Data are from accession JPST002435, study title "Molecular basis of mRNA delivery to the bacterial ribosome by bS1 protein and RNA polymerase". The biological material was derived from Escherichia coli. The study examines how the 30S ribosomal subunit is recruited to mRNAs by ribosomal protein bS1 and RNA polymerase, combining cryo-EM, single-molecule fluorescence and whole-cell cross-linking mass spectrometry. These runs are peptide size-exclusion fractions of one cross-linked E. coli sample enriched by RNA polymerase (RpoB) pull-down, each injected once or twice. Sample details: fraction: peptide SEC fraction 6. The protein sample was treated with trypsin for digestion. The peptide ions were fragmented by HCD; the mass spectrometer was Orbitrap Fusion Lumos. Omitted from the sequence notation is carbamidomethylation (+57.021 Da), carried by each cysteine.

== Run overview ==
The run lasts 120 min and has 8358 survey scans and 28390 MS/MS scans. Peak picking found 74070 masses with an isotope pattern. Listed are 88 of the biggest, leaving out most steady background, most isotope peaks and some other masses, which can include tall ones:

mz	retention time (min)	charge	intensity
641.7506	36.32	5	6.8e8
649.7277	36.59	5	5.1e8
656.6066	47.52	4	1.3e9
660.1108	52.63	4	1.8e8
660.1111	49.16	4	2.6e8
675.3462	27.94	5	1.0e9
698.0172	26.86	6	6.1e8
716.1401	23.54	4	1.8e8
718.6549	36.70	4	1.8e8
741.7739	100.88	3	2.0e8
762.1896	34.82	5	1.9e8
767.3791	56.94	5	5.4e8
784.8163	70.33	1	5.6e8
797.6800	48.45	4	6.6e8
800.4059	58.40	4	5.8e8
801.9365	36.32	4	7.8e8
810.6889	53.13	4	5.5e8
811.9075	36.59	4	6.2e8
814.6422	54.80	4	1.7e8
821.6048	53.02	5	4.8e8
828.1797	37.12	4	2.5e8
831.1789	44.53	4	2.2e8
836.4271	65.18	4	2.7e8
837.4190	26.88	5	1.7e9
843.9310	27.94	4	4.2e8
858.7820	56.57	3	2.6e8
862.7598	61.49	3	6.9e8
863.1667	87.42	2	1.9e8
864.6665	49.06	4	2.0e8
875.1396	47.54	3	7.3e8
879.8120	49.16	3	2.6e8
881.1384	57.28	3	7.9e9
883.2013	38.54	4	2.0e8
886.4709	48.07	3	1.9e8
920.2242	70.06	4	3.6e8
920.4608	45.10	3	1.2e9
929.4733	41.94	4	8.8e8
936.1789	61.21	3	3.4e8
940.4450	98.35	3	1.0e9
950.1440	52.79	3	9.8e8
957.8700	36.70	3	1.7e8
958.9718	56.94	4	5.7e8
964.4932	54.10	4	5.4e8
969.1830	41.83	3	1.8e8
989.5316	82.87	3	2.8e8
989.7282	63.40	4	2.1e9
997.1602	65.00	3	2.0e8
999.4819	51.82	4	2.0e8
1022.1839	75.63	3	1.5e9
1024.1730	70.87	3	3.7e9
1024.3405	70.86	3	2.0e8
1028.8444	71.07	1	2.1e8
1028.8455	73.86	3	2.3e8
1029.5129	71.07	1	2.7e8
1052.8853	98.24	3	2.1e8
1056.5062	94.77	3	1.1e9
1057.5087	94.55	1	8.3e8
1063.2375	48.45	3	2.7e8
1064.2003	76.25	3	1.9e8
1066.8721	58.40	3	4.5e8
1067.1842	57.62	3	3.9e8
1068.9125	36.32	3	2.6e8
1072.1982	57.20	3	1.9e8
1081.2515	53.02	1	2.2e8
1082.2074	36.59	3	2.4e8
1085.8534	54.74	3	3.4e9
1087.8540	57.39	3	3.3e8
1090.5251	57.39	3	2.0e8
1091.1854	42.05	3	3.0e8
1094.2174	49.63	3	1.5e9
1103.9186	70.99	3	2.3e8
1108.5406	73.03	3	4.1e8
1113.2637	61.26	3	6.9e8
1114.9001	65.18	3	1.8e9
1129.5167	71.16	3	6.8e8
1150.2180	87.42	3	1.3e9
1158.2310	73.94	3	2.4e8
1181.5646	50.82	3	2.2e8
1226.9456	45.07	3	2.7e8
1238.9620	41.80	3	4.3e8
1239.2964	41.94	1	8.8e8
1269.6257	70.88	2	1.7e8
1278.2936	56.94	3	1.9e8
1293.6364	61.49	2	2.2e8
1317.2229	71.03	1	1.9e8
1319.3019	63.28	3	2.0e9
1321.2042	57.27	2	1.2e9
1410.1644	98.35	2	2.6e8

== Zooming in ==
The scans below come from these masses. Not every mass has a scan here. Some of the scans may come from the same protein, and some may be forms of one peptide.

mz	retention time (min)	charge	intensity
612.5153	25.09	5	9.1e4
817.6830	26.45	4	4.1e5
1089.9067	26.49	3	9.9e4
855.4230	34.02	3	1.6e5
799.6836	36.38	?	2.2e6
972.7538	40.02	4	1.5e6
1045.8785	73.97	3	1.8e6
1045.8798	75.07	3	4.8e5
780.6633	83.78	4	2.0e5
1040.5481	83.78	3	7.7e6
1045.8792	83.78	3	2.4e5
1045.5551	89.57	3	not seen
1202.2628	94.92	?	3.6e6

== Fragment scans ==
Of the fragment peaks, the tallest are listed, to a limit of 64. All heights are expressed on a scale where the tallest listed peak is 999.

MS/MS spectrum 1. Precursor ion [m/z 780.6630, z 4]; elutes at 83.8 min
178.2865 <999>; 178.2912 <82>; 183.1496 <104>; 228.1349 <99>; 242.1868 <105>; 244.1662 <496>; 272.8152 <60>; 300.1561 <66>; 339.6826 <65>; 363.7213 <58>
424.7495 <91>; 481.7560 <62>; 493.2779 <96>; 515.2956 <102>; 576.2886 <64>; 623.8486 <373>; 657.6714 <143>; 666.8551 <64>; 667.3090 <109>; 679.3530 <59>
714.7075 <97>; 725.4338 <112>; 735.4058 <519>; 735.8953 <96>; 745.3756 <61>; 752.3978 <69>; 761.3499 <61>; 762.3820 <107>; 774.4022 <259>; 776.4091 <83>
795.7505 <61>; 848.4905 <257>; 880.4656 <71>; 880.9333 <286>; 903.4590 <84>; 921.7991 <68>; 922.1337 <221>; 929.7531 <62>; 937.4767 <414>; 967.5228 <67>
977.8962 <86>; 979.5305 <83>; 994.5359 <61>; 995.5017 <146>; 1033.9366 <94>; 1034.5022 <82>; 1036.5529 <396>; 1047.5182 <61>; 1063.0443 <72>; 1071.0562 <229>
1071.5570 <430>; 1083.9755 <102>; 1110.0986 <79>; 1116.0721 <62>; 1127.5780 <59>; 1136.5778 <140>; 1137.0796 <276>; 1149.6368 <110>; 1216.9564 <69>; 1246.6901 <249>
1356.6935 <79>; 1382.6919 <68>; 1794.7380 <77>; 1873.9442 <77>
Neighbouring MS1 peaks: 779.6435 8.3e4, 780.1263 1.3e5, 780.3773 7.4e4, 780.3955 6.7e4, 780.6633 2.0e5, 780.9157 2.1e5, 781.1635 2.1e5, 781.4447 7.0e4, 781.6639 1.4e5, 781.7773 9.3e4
Possible sequences:
1) IKNSVETMMVNLEGVDIPLGMISQYLPK 0.99
Protein: D-tagatose-1,6-bisphosphate aldolase subunit GatZ (gatZ, P0C8J8)
Marked peaks: 735.4058 is y6, 244.1662 is y2, 1071.5570 is b20 2+ 13C, 937.4767 is b17 2+, 1036.5529 is y9, 623.8486 is y11 2+, 880.9333 is b16 2+, 1137.0796 is b21 2+ 13C, 848.4905 is y7, 1246.6901 is y11, 1071.0562 is b20 2+, 1136.5778 is b21 2+, 1149.6368 is y10, 242.1868 is b2, 228.1349 is internal NL, 424.7495 is y7 2+, 903.4590 is b8, 776.4091 is precursor-NH3 4+, 979.5305 is y8, 1034.5022 is b9, 1873.9442 is b17, 880.4656 is y16 2+, 300.1561 is internal LEG, 481.7560 is y8-NH3 2+, 745.3756 is b13 2+, 1127.5780 is b21-H2O 2+

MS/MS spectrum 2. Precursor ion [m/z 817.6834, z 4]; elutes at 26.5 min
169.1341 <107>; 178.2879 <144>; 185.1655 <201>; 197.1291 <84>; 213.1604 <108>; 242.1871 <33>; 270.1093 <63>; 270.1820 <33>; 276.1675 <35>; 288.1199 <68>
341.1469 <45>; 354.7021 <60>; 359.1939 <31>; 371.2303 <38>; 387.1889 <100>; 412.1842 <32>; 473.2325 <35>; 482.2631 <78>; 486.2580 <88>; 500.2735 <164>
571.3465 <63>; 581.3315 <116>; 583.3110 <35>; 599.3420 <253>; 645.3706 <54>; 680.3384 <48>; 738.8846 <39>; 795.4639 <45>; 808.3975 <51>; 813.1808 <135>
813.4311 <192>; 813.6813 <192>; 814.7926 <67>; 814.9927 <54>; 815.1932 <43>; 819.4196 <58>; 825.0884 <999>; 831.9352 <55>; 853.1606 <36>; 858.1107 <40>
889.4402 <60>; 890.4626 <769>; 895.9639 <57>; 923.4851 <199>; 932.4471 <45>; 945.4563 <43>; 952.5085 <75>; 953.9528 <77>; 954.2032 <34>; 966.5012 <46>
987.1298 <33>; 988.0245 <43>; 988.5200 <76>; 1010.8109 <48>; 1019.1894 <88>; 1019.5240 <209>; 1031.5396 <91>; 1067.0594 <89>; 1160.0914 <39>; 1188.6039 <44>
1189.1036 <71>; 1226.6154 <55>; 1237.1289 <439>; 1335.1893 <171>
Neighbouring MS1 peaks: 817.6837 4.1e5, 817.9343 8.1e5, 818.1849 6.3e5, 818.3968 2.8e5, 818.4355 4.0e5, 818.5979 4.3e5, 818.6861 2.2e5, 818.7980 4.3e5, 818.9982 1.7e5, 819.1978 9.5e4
Possible sequences:
1) VIGTEVPVPGGEASAIQSVHITHVEDAANTLR 0.99
Protein: D-tagatose-1,6-bisphosphate aldolase subunit GatZ (gatZ, P0C8J8)
Marked peaks: 825.0884 is y24 3+, 890.4626 is y26 3+, 1237.1289 is y24 2+, 599.3420 is b6, 1019.5240 is y30 3+ 13C, 185.1655 is a2, 923.4851 is y27 3+, 813.6813 is precursor-NH3 4+ 13C, 813.4311 is precursor-NH3 4+, 1335.1893 is y26 2+, 500.2735 is b5, 813.1808 is precursor-H2O 4+, 581.3315 is b6-H2O, 213.1604 is b2, 169.1341 is internal VP-CO, 387.1889 is internal GTEV, 1031.5396 is y19 2+, 1067.0594 is y20 2+, 1019.1894 is y30 3+, 197.1291 is internal VP, 482.2631 is b5-H2O, 988.5200 is y18 2+ 13C, 952.5085 is y17 2+, 1189.1036 is y23 2+ 13C, 288.1199 is internal GTE, 571.3465 is a6, 270.1093 is internal GTE-H2O, 889.4402 is y8, 895.9639 is y16 2+, 831.9352 is y15 2+, 1226.6154 is y11, 645.3706 is y6, 966.5012 is y28 3+, 341.1469 is internal PGGE, 795.4639 is b8, 1188.6039 is y23 2+, 988.0245 is y18 2+, 858.1107 is y25 3+, 1160.0914 is y22 2+, 738.8846 is y13 2+, 371.2303 is b4, 270.1820 is b3, 242.1871 is a3, 412.1842 is internal PGGEA

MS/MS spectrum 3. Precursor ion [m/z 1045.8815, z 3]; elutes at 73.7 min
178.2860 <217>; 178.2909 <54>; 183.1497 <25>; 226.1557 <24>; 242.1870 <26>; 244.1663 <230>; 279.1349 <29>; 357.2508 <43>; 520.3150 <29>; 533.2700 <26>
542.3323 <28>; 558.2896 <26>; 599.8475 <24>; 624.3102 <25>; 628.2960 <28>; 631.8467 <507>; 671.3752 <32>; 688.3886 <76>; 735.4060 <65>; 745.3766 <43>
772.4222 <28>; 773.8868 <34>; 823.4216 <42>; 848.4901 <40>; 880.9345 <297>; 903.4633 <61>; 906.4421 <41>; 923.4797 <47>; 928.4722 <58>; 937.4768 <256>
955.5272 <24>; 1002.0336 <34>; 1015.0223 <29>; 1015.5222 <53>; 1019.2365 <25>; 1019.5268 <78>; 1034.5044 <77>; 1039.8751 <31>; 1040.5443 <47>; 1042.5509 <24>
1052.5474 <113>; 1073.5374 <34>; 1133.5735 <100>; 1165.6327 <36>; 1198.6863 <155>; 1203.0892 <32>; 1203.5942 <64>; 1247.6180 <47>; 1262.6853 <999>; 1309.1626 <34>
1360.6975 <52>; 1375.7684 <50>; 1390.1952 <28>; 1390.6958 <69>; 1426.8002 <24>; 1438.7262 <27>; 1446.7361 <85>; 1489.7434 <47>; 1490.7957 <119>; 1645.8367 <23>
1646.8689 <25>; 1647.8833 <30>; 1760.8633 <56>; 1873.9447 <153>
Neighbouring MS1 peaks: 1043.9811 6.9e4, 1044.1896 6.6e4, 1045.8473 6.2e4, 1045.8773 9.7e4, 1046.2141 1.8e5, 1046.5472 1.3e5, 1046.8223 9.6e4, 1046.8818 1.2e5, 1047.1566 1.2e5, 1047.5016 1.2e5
Relative to scan 1, this peptide measures about 16.00 Da heavier. Recurring here: scan 1's b9, b13 2+, b16 2+, b17, b17 2+, y2, y6 and y7. Moved by the same mass, divided by the ion's charge: that scan's y9 to 1052.5474, y10 to 1165.6327, y11 to 1262.6853, y11 2+ to 631.8467.
Possible sequences:
1) IKNSVETMMVNLEGVDIPLGM[Oxidation]ISQYLPK 0.99
Protein: D-tagatose-1,6-bisphosphate aldolase subunit GatZ (gatZ, P0C8J8)
Marked peaks: 1262.6853 is y11, 631.8467 is y11 2+, 880.9345 is b16 2+, 937.4768 is b17 2+, 244.1663 is y2, 1198.6863 is y11-CH4SO, 1873.9447 is b17, 1490.7957 is y13, 1052.5474 is y9, 1133.5735 is b10, 1446.7361 is b26 2+, 1034.5044 is b9, 688.3886 is y12 2+, 1390.6958 is y25 2+, 735.4060 is y6, 903.4633 is b8, 928.4722 is b17-H2O 2+, 1760.8633 is b16, 1360.6975 is b12, 1375.7684 is y12, 1247.6180 is b11, 1489.7434 is b13, 357.2508 is y3, 745.3766 is b13 2+, 823.4216 is b15 2+, 848.4901 is y7, 1165.6327 is y10, 1002.0336 is y18 2+, 773.8868 is b14 2+, 671.3752 is b6, 1039.8751 is precursor-H2O 3+, 520.3150 is y4, 772.4222 is b7, 1390.1952 is b25 2+, 542.3323 is b5, 1438.7262 is y26-H2O 2+, 242.1870 is b2, 558.2896 is b10-H2O 2+, 624.3102 is b11 2+, 1426.8002 is y13-CH4SO, 1042.5509 is b19 2+, 226.1557 is y2-H2O, 599.8475 is y11-CH4SO 2+, 1645.8367 is b15

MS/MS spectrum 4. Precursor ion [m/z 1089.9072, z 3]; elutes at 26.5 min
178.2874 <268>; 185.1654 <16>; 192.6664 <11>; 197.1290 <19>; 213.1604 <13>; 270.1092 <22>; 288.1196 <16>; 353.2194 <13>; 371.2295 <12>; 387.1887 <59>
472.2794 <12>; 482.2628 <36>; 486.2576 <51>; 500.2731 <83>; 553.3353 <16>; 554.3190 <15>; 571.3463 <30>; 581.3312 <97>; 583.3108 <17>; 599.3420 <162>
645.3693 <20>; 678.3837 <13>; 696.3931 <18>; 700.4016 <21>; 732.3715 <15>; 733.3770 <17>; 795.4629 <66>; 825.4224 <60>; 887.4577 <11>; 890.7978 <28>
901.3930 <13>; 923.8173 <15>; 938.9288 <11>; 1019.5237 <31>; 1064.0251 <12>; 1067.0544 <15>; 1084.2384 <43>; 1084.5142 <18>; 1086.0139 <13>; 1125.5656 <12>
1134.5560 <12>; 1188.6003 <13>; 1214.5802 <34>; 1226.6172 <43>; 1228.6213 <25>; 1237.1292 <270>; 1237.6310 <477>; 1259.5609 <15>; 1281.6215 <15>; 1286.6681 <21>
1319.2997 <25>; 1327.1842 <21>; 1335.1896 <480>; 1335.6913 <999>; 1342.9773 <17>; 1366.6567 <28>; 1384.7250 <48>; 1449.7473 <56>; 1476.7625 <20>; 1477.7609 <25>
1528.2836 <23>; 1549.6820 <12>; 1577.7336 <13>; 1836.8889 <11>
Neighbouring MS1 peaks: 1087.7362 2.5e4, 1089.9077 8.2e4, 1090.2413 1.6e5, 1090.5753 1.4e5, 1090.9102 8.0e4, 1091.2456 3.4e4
The same neutral mass as scan 2, at another charge and at about the same time. Recurring here: that scan's b6, b8, y6, y11, y20 2+, y23 2+, y24 2+ and y26 2+.
Possible sequences:
1) VIGTEVPVPGGEASAIQSVHITHVEDAANTLR 0.90
Protein: D-tagatose-1,6-bisphosphate aldolase subunit GatZ (gatZ, P0C8J8)
Marked peaks: 1335.6913 is y26 2+ 13C, 1335.1896 is y26 2+, 1237.6310 is y24 2+ 13C, 1237.1292 is y24 2+, 599.3420 is b6, 581.3312 is b6-H2O, 500.2731 is b5, 795.4629 is b8, 387.1887 is internal GTEV, 1384.7250 is y27 2+, 1084.2384 is precursor-NH3 3+, 1226.6172 is y11, 482.2628 is b5-H2O, 571.3463 is a6, 1477.7609 is y13 13C, 1228.6213 is y24-NH3 2+, 1528.2836 is y30 2+, 270.1092 is internal GTE-H2O, 1286.6681 is y25 2+, 645.3693 is y6, 1476.7625 is y13, 696.3931 is b7, 288.1196 is internal GTE, 185.1654 is a2, 1067.0544 is y20 2+, 678.3837 is b7-H2O, 353.2194 is b4-H2O, 1188.6003 is y23 2+, 213.1604 is b2, 1125.5656 is y10, 371.2295 is b4, 472.2794 is a5, 887.4577 is y16-NH3 2+

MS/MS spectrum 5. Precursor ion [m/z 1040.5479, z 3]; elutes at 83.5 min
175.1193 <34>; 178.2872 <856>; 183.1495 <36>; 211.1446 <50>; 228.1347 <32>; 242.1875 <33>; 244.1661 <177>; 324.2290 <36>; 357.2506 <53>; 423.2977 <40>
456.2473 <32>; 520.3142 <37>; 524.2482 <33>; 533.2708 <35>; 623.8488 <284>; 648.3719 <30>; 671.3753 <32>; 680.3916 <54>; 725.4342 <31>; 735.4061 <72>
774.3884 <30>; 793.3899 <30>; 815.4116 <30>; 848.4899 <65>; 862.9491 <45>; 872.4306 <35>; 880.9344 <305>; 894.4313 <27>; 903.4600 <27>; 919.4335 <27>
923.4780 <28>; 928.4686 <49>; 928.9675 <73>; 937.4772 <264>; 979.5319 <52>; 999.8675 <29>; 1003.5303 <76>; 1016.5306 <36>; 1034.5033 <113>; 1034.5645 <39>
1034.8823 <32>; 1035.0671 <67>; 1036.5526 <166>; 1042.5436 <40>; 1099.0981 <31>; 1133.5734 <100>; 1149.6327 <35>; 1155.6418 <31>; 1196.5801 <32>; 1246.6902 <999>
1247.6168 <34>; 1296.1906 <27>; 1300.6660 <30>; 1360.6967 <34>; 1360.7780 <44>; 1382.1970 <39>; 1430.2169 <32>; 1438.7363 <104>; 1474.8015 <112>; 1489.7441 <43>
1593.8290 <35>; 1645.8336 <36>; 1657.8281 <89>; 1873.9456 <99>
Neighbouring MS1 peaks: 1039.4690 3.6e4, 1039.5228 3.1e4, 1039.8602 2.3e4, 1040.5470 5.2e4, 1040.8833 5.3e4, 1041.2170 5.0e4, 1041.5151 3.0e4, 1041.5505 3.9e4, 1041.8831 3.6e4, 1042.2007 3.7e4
The same neutral mass as scan 1, in a different charge state and at about the same time. Shared peaks include that scan's y2, y6, y7, y8, y9, y10, y11 and y11 2+.
Possible sequences:
1) IKNSVETMMVNLEGVDIPLGMISQYLPK 0.99
Protein: D-tagatose-1,6-bisphosphate aldolase subunit GatZ (gatZ, P0C8J8)
Marked peaks: 1246.6902 is y11, 880.9344 is b16 2+, 623.8488 is y11 2+, 937.4772 is b17 2+, 244.1661 is y2, 1036.5526 is y9, 1034.5033 is b9, 1474.8015 is y13, 1438.7363 is b26 2+, 1133.5734 is b10, 1873.9456 is b17, 928.9675 is b17-NH3 2+, 735.4061 is y6, 1035.0671 is y19-H2O 2+ 13C, 848.4899 is y7, 680.3916 is y12 2+, 357.2506 is y3, 979.5319 is y8, 211.1446 is internal IP, 928.4686 is b17-H2O 2+, 1489.7441 is b13, 1042.5436 is b19 2+, 1382.1970 is b25 2+, 1034.5645 is y19-H2O 2+, 520.3142 is y4, 1645.8336 is b15, 183.1495 is internal IP-CO, 324.2290 is internal IPL, 1149.6327 is y10, 1247.6168 is b11, 1360.6967 is b12, 242.1875 is b2, 671.3753 is b6, 456.2473 is internal VNLE, 1430.2169 is b26-NH3 2+, 228.1347 is internal NL, 1300.6660 is b24 2+, 648.3719 is y5, 903.4600 is b8

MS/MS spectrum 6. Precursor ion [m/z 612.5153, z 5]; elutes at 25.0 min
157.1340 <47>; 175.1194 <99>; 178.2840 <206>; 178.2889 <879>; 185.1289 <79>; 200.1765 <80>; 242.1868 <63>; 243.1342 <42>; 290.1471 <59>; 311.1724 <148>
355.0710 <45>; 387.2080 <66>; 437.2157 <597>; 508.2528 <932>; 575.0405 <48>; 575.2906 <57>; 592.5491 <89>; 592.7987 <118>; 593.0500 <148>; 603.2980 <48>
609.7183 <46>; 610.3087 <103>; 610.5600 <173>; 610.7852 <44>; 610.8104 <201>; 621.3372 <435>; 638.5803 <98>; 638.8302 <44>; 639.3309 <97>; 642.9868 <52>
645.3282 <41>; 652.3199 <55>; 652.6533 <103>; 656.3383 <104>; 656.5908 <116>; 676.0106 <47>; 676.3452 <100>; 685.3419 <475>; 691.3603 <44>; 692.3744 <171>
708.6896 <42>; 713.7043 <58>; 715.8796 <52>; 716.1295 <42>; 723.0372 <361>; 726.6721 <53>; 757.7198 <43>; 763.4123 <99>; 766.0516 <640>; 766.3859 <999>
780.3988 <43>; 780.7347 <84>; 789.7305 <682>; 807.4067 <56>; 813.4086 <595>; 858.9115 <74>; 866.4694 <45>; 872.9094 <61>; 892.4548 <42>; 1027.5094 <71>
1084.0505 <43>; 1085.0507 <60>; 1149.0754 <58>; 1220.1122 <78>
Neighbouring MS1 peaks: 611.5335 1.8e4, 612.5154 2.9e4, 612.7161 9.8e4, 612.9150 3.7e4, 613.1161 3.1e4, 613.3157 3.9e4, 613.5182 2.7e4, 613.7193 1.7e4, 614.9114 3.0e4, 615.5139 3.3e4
Possible sequences:
1) HKAGEHIGICSVCSAHPLVIEAALAFDR 0.90
Protein: D-tagatose-1,6-bisphosphate aldolase subunit GatZ (gatZ, P0C8J8)
Marked peaks: 766.3859 is b21 3+ 13C, 508.2528 is y4, 789.7305 is b22 3+, 766.0516 is b21 3+, 437.2157 is y3, 813.4086 is b23 3+, 685.3419 is b19 3+, 621.3372 is y5, 723.0372 is b20 3+, 692.3744 is y6, 311.1724 is y5 2+, 652.6533 is b18 3+ 13C, 763.4123 is y7, 175.1194 is y1, 185.1289 is internal AL, 1027.5094 is b19 2+, 387.2080 is b7 2+, 872.9094 is b16 2+, 290.1471 is y2, 652.3199 is b18 3+, 157.1340 is internal AL-CO, 1084.0505 is b20 2+, 892.4548 is y8, 243.1342 is internal IE, 645.3282 is b12 2+

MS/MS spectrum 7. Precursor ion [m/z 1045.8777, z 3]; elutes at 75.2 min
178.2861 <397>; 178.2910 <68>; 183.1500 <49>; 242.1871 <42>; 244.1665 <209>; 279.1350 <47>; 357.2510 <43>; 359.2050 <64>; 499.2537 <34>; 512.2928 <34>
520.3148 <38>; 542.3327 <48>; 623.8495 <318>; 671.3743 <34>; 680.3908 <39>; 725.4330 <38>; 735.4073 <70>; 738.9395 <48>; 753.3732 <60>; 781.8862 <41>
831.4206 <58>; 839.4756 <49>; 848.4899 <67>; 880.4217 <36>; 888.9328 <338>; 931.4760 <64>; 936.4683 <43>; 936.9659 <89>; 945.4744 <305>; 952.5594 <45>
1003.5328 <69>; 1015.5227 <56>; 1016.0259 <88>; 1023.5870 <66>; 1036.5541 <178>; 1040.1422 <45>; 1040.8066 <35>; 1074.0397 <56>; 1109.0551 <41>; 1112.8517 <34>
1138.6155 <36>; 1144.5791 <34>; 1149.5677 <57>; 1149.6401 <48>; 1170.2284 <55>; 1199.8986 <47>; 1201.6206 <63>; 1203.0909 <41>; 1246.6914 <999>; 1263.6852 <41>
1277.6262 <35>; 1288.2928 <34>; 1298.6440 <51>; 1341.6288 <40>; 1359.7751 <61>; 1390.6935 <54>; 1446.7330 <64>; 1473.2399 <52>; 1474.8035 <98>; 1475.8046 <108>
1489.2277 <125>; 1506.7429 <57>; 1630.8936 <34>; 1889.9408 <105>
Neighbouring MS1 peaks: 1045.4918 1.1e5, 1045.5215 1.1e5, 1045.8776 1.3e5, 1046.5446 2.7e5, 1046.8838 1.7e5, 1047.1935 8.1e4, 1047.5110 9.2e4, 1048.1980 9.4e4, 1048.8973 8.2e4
Same precursor as scan 3, but 2 min later. A modification may sit on another residue here, which would move the fragments between the two sites. The peaks in common include scan 3's b6, b26 2+, y2, y3, y4, y6, y7 and y25 2+.
Possible sequences:
1) IKNSVETM[Oxidation]MVNLEGVDIPLGMISQYLPK 0.55
2) IKNSVETMM[Oxidation]VNLEGVDIPLGMISQYLPK 0.40
Protein: D-tagatose-1,6-bisphosphate aldolase subunit GatZ (gatZ, P0C8J8)
Marked peaks, taking the likeliest candidate: 1246.6914 is y11, 888.9328 is b16 2+, 623.8495 is y11 2+, 945.4744 is b17 2+, 244.1665 is y2, 1036.5541 is y9, 1475.8046 is y13 13C, 1889.9408 is b17, 1474.8035 is y13, 936.9659 is b17-NH3 2+, 735.4073 is y6, 848.4899 is y7, 1446.7330 is b26 2+, 359.2050 is y6-H2O 2+, 1359.7751 is y12, 753.3732 is b13 2+, 831.4206 is b15 2+, 1149.5677 is b10, 1390.6935 is y25 2+, 1149.6401 is y10, 542.3327 is b5, 936.4683 is b17-H2O 2+, 357.2510 is y3, 242.1871 is b2, 781.8862 is b14 2+, 680.3908 is y12 2+, 520.3148 is y4, 880.4217 is b16-NH3 2+, 512.2928 is internal PLGMI, 1630.8936 is y15, 1144.5791 is b21 2+, 671.3743 is b6

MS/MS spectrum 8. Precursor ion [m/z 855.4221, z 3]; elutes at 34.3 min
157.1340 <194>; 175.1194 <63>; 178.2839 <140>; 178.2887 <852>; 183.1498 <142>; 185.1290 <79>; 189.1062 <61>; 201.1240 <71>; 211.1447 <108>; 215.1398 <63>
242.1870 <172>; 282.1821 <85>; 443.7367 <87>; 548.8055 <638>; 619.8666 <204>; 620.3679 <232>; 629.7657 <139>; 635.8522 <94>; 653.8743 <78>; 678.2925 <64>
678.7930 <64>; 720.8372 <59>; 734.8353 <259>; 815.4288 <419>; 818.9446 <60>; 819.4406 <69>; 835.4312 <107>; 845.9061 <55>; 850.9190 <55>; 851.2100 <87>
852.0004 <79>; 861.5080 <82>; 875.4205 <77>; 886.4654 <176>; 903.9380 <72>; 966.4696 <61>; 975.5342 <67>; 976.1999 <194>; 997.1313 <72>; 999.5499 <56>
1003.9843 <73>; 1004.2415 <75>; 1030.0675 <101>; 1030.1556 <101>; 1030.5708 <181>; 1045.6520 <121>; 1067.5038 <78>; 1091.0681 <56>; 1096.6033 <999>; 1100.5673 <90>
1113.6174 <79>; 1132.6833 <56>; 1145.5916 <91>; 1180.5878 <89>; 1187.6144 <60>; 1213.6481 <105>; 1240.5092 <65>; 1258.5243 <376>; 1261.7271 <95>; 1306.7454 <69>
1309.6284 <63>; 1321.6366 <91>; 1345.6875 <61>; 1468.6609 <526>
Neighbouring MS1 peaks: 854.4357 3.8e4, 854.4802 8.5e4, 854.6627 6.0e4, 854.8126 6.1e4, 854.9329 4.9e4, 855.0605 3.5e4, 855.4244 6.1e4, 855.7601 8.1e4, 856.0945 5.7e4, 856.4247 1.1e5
Possible sequences:
1) IHLDASMSCAGDPIPLAPETVAE[Methyl]R 0.20
2) IHLDASMSCAGDPIPLAPE[Methyl]TVAER 0.20
Protein: D-tagatose-1,6-bisphosphate aldolase subunit GatZ (gatZ, P0C8J8), if the peptide is right
Marked peaks, taking the likeliest candidate: 1096.6033 is y10, 548.8055 is y10 2+, 1468.6609 is b14, 815.4288 is y7, 1258.5243 is b12, 734.8353 is b14 2+, 157.1340 is internal LA-CO, 886.4654 is y8, 183.1498 is internal PI-CO, 629.7657 is b12 2+, 211.1447 is internal PI, 443.7367 is y8 2+, 282.1821 is internal PLA, 185.1290 is internal LA, 653.8743 is y12 2+, 875.4205 is b17 2+, 201.1240 is internal TV, 1306.7454 is y12, 1240.5092 is b12-H2O, 678.7930 is b13 2+ 13C, 678.2925 is b13 2+, 175.1194 is y1, 999.5499 is y9

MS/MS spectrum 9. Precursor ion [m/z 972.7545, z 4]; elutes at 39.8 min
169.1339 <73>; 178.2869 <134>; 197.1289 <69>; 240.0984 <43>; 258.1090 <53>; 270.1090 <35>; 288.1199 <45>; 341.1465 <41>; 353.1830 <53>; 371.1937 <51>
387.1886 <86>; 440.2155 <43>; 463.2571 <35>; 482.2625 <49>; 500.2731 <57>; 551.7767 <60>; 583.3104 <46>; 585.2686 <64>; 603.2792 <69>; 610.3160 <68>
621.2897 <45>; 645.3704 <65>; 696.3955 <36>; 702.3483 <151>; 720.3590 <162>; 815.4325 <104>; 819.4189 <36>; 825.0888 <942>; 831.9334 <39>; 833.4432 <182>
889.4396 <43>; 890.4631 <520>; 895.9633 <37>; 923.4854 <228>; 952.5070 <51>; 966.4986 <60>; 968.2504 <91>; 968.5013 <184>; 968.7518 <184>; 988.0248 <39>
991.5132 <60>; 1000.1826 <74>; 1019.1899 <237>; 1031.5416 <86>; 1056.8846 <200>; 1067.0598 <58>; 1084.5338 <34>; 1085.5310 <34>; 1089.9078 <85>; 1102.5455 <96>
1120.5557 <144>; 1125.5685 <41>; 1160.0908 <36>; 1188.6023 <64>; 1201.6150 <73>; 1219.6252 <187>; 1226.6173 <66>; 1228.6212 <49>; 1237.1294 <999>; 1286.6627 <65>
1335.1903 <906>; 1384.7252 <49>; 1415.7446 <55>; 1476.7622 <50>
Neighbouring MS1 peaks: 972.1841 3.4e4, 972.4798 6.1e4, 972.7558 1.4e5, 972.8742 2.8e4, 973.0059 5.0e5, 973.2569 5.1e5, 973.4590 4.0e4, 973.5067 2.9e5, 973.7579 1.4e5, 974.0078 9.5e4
Compared with scan 2, this peptide measures about 620.28 Da heavier. The peaks in common include scan 2's y22 2+, y23 2+, y24 2+, y24 3+, y26 2+, y27 3+, y28 3+ and y30 3+. Shifted by that mass: that scan's b2 to 833.4432 (b7 here), b3 to 890.4631 (b8 here), b4 to 991.5132 (b9 here), b5 to 1120.5557 (b10 here), b6 to 1219.6252 (b11 here).
Possible sequences:
1) EQLSYVIGTEVPVPGGEASAIQSVHITHVEDAANTLR 0.99
Protein: D-tagatose-1,6-bisphosphate aldolase subunit GatZ (gatZ, P0C8J8)
Marked peaks: 1237.1294 is y24 2+, 825.0888 is y24 3+, 1335.1903 is y26 2+, 890.4631 is b8, 1019.1899 is y30 3+, 923.4854 is y27 3+, 1056.8846 is y31 3+, 1219.6252 is b11, 968.7518 is precursor-NH3 4+ 13C, 968.5013 is precursor-NH3 4+, 833.4432 is b7, 720.3590 is b6, 702.3483 is b6-H2O, 1120.5557 is b10, 815.4325 is b7-H2O, 1102.5455 is b10-H2O, 968.2504 is precursor-H2O 4+, 387.1886 is internal GTEV, 1031.5416 is y19 2+, 1089.9078 is y32 3+, 1000.1826 is y29 3+, 169.1339 is internal VP-CO, 1201.6150 is b11-H2O, 197.1289 is internal VP, 603.2792 is b5-H2O, 1226.6173 is y11, 1286.6627 is y25 2+, 645.3704 is y6, 1188.6023 is y23 2+, 991.5132 is b9, 966.4986 is y28 3+, 1067.0598 is y20 2+, 1415.7446 is b13, 258.1090 is b2, 353.1830 is b3-H2O, 371.1937 is b3, 952.5070 is y17 2+, 1476.7622 is y13, 1384.7252 is y27 2+, 1228.6212 is y24-NH3 2+, 288.1199 is internal GTE, 621.2897 is b5, 889.4396 is y8, 440.2155 is b4-H2O, 240.0984 is b2-H2O, 1125.5685 is y10, 341.1465 is internal PGGE, 831.9334 is y15 2+, 988.0248 is y18 2+, 895.9633 is y16 2+, 1160.0908 is y22 2+, 270.1090 is internal GTE-H2O, 463.2571 is internal LSYV

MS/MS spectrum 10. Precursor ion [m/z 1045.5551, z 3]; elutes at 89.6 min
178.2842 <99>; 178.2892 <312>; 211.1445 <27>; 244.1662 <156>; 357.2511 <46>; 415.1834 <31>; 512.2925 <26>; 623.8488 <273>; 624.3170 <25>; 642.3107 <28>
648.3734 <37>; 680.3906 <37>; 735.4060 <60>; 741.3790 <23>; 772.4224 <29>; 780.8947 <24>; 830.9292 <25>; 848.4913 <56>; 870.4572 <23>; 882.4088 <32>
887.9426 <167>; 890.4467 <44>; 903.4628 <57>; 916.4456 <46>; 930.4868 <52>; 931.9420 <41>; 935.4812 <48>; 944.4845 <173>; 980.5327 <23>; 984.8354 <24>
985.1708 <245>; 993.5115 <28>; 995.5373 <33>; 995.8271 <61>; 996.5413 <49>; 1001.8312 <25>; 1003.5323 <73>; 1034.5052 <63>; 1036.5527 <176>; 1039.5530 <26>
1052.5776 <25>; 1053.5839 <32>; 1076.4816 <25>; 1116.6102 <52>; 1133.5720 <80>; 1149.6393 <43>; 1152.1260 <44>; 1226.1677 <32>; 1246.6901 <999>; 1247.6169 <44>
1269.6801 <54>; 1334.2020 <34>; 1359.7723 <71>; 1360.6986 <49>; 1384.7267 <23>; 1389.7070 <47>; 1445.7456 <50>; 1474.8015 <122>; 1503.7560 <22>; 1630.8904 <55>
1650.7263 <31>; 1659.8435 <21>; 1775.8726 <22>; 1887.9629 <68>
Possible sequences:
1) IKNSVETMM[Oxidation]VNLQGVDIPLGMISQYLPK 0.85
Protein: a variant or close relative of D-tagatose-1,6-bisphosphate aldolase subunit GatZ (gatZ, P0C8J8)
Marked peaks: 1246.6901 is y11, 623.8488 is y11 2+, 1036.5527 is y9, 244.1662 is y2, 1474.8015 is y13, 1359.7723 is y12, 735.4060 is y6, 903.4628 is b8, 848.4913 is y7, 1630.8904 is y15, 1389.7070 is b25 2+, 357.2511 is y3, 1149.6393 is y10, 648.3734 is y5, 680.3906 is y12 2+, 772.4224 is b7, 993.5115 is b18 2+, 211.1445 is internal IP, 1039.5530 is precursor-H2O 3+, 512.2925 is internal PLGMI, 830.9292 is b15 2+, 1775.8726 is b16

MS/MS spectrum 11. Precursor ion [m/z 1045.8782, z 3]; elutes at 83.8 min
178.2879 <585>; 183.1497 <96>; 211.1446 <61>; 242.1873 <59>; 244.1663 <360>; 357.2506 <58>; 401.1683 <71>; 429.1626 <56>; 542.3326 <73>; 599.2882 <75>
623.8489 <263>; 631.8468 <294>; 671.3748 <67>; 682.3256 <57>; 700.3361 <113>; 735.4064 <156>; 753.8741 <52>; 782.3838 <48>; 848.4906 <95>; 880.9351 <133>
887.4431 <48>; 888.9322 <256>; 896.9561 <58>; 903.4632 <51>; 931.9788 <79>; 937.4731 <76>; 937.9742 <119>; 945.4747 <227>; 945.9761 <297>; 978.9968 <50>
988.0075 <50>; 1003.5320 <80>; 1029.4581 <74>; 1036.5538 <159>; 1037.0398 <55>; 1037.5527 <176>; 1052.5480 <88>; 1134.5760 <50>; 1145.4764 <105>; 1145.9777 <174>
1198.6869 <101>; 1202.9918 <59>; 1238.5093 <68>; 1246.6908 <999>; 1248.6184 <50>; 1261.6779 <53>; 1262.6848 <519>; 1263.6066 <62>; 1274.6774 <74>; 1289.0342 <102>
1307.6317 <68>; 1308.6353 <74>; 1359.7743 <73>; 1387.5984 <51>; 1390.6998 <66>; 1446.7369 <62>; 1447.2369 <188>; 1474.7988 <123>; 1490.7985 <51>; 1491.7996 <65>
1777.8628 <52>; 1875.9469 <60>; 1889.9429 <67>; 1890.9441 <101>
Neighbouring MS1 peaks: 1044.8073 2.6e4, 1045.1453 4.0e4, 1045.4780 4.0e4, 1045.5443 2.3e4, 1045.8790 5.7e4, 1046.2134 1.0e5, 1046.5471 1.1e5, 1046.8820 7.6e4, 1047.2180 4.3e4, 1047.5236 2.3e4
The same precursor as scan 3, but 10 min later. A modification may sit on another residue here, which would move the fragments between the two sites. The peaks in common include that scan's b6, b8, b26 2+, y2, y3, y6, y7 and y25 2+.
Possible sequences:
1) IKNSVETMM[Oxidation]VNLEGVDIPLGMISQYLPK 0.90
2) IKNSVETM[Oxidation]MVNLEGVDIPLGMISQYLPK 0.05
Protein: D-tagatose-1,6-bisphosphate aldolase subunit GatZ (gatZ, P0C8J8)
Marked peaks, taking the likeliest candidate: 1246.6908 is y11, 244.1663 is y2, 945.9761 is b17 2+ 13C, 623.8489 is y11 2+, 888.9322 is b16 2+, 945.4747 is b17 2+, 1447.2369 is b26 2+ 13C, 1037.5527 is y9 13C, 1036.5538 is y9, 735.4064 is y6, 1474.7988 is y13, 1890.9441 is b17 13C, 183.1497 is internal IP-CO, 848.4906 is y7, 542.3326 is b5, 1359.7743 is y12, 401.1683 is internal EGVD, 1889.9429 is b17, 671.3748 is b6, 1390.6998 is y25 2+, 1446.7369 is b26 2+, 1263.6066 is b11, 211.1446 is internal IP, 242.1873 is b2, 357.2506 is y3, 903.4632 is b8

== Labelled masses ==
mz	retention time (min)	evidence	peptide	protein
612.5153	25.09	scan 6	HKAGEHIGICSVCSAHPLVIEAALAFDR	gatZ
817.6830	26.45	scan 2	VIGTEVPVPGGEASAIQSVHITHVEDAANTLR	gatZ
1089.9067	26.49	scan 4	VIGTEVPVPGGEASAIQSVHITHVEDAANTLR	gatZ
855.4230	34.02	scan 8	IHLDASMSCAGDPIPLAPETVAE[Methyl]R (only a guess)	gatZ, if the peptide is right
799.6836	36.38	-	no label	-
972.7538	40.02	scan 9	EQLSYVIGTEVPVPGGEASAIQSVHITHVEDAANTLR	gatZ
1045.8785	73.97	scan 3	IKNSVETMMVNLEGVDIPLGM[Oxidation]ISQYLPK	gatZ
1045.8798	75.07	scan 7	IKNSVETM[Oxidation]MVNLEGVDIPLGMISQYLPK (site uncertain)	gatZ
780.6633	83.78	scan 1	IKNSVETMMVNLEGVDIPLGMISQYLPK	gatZ
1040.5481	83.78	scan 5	IKNSVETMMVNLEGVDIPLGMISQYLPK	gatZ
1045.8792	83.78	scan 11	IKNSVETMM[Oxidation]VNLEGVDIPLGMISQYLPK (site uncertain)	gatZ
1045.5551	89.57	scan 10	IKNSVETMM[Oxidation]VNLQGVDIPLGMISQYLPK	a variant or close relative of gatZ
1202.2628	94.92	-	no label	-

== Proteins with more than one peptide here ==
- Scans 1, 2, 3, 4, 5, 6, 7, 9, 10 and 11: 5 peptides of D-tagatose-1,6-bisphosphate aldolase subunit GatZ (gatZ, P0C8J8) or of its close relatives. Scan 8 may belong here too.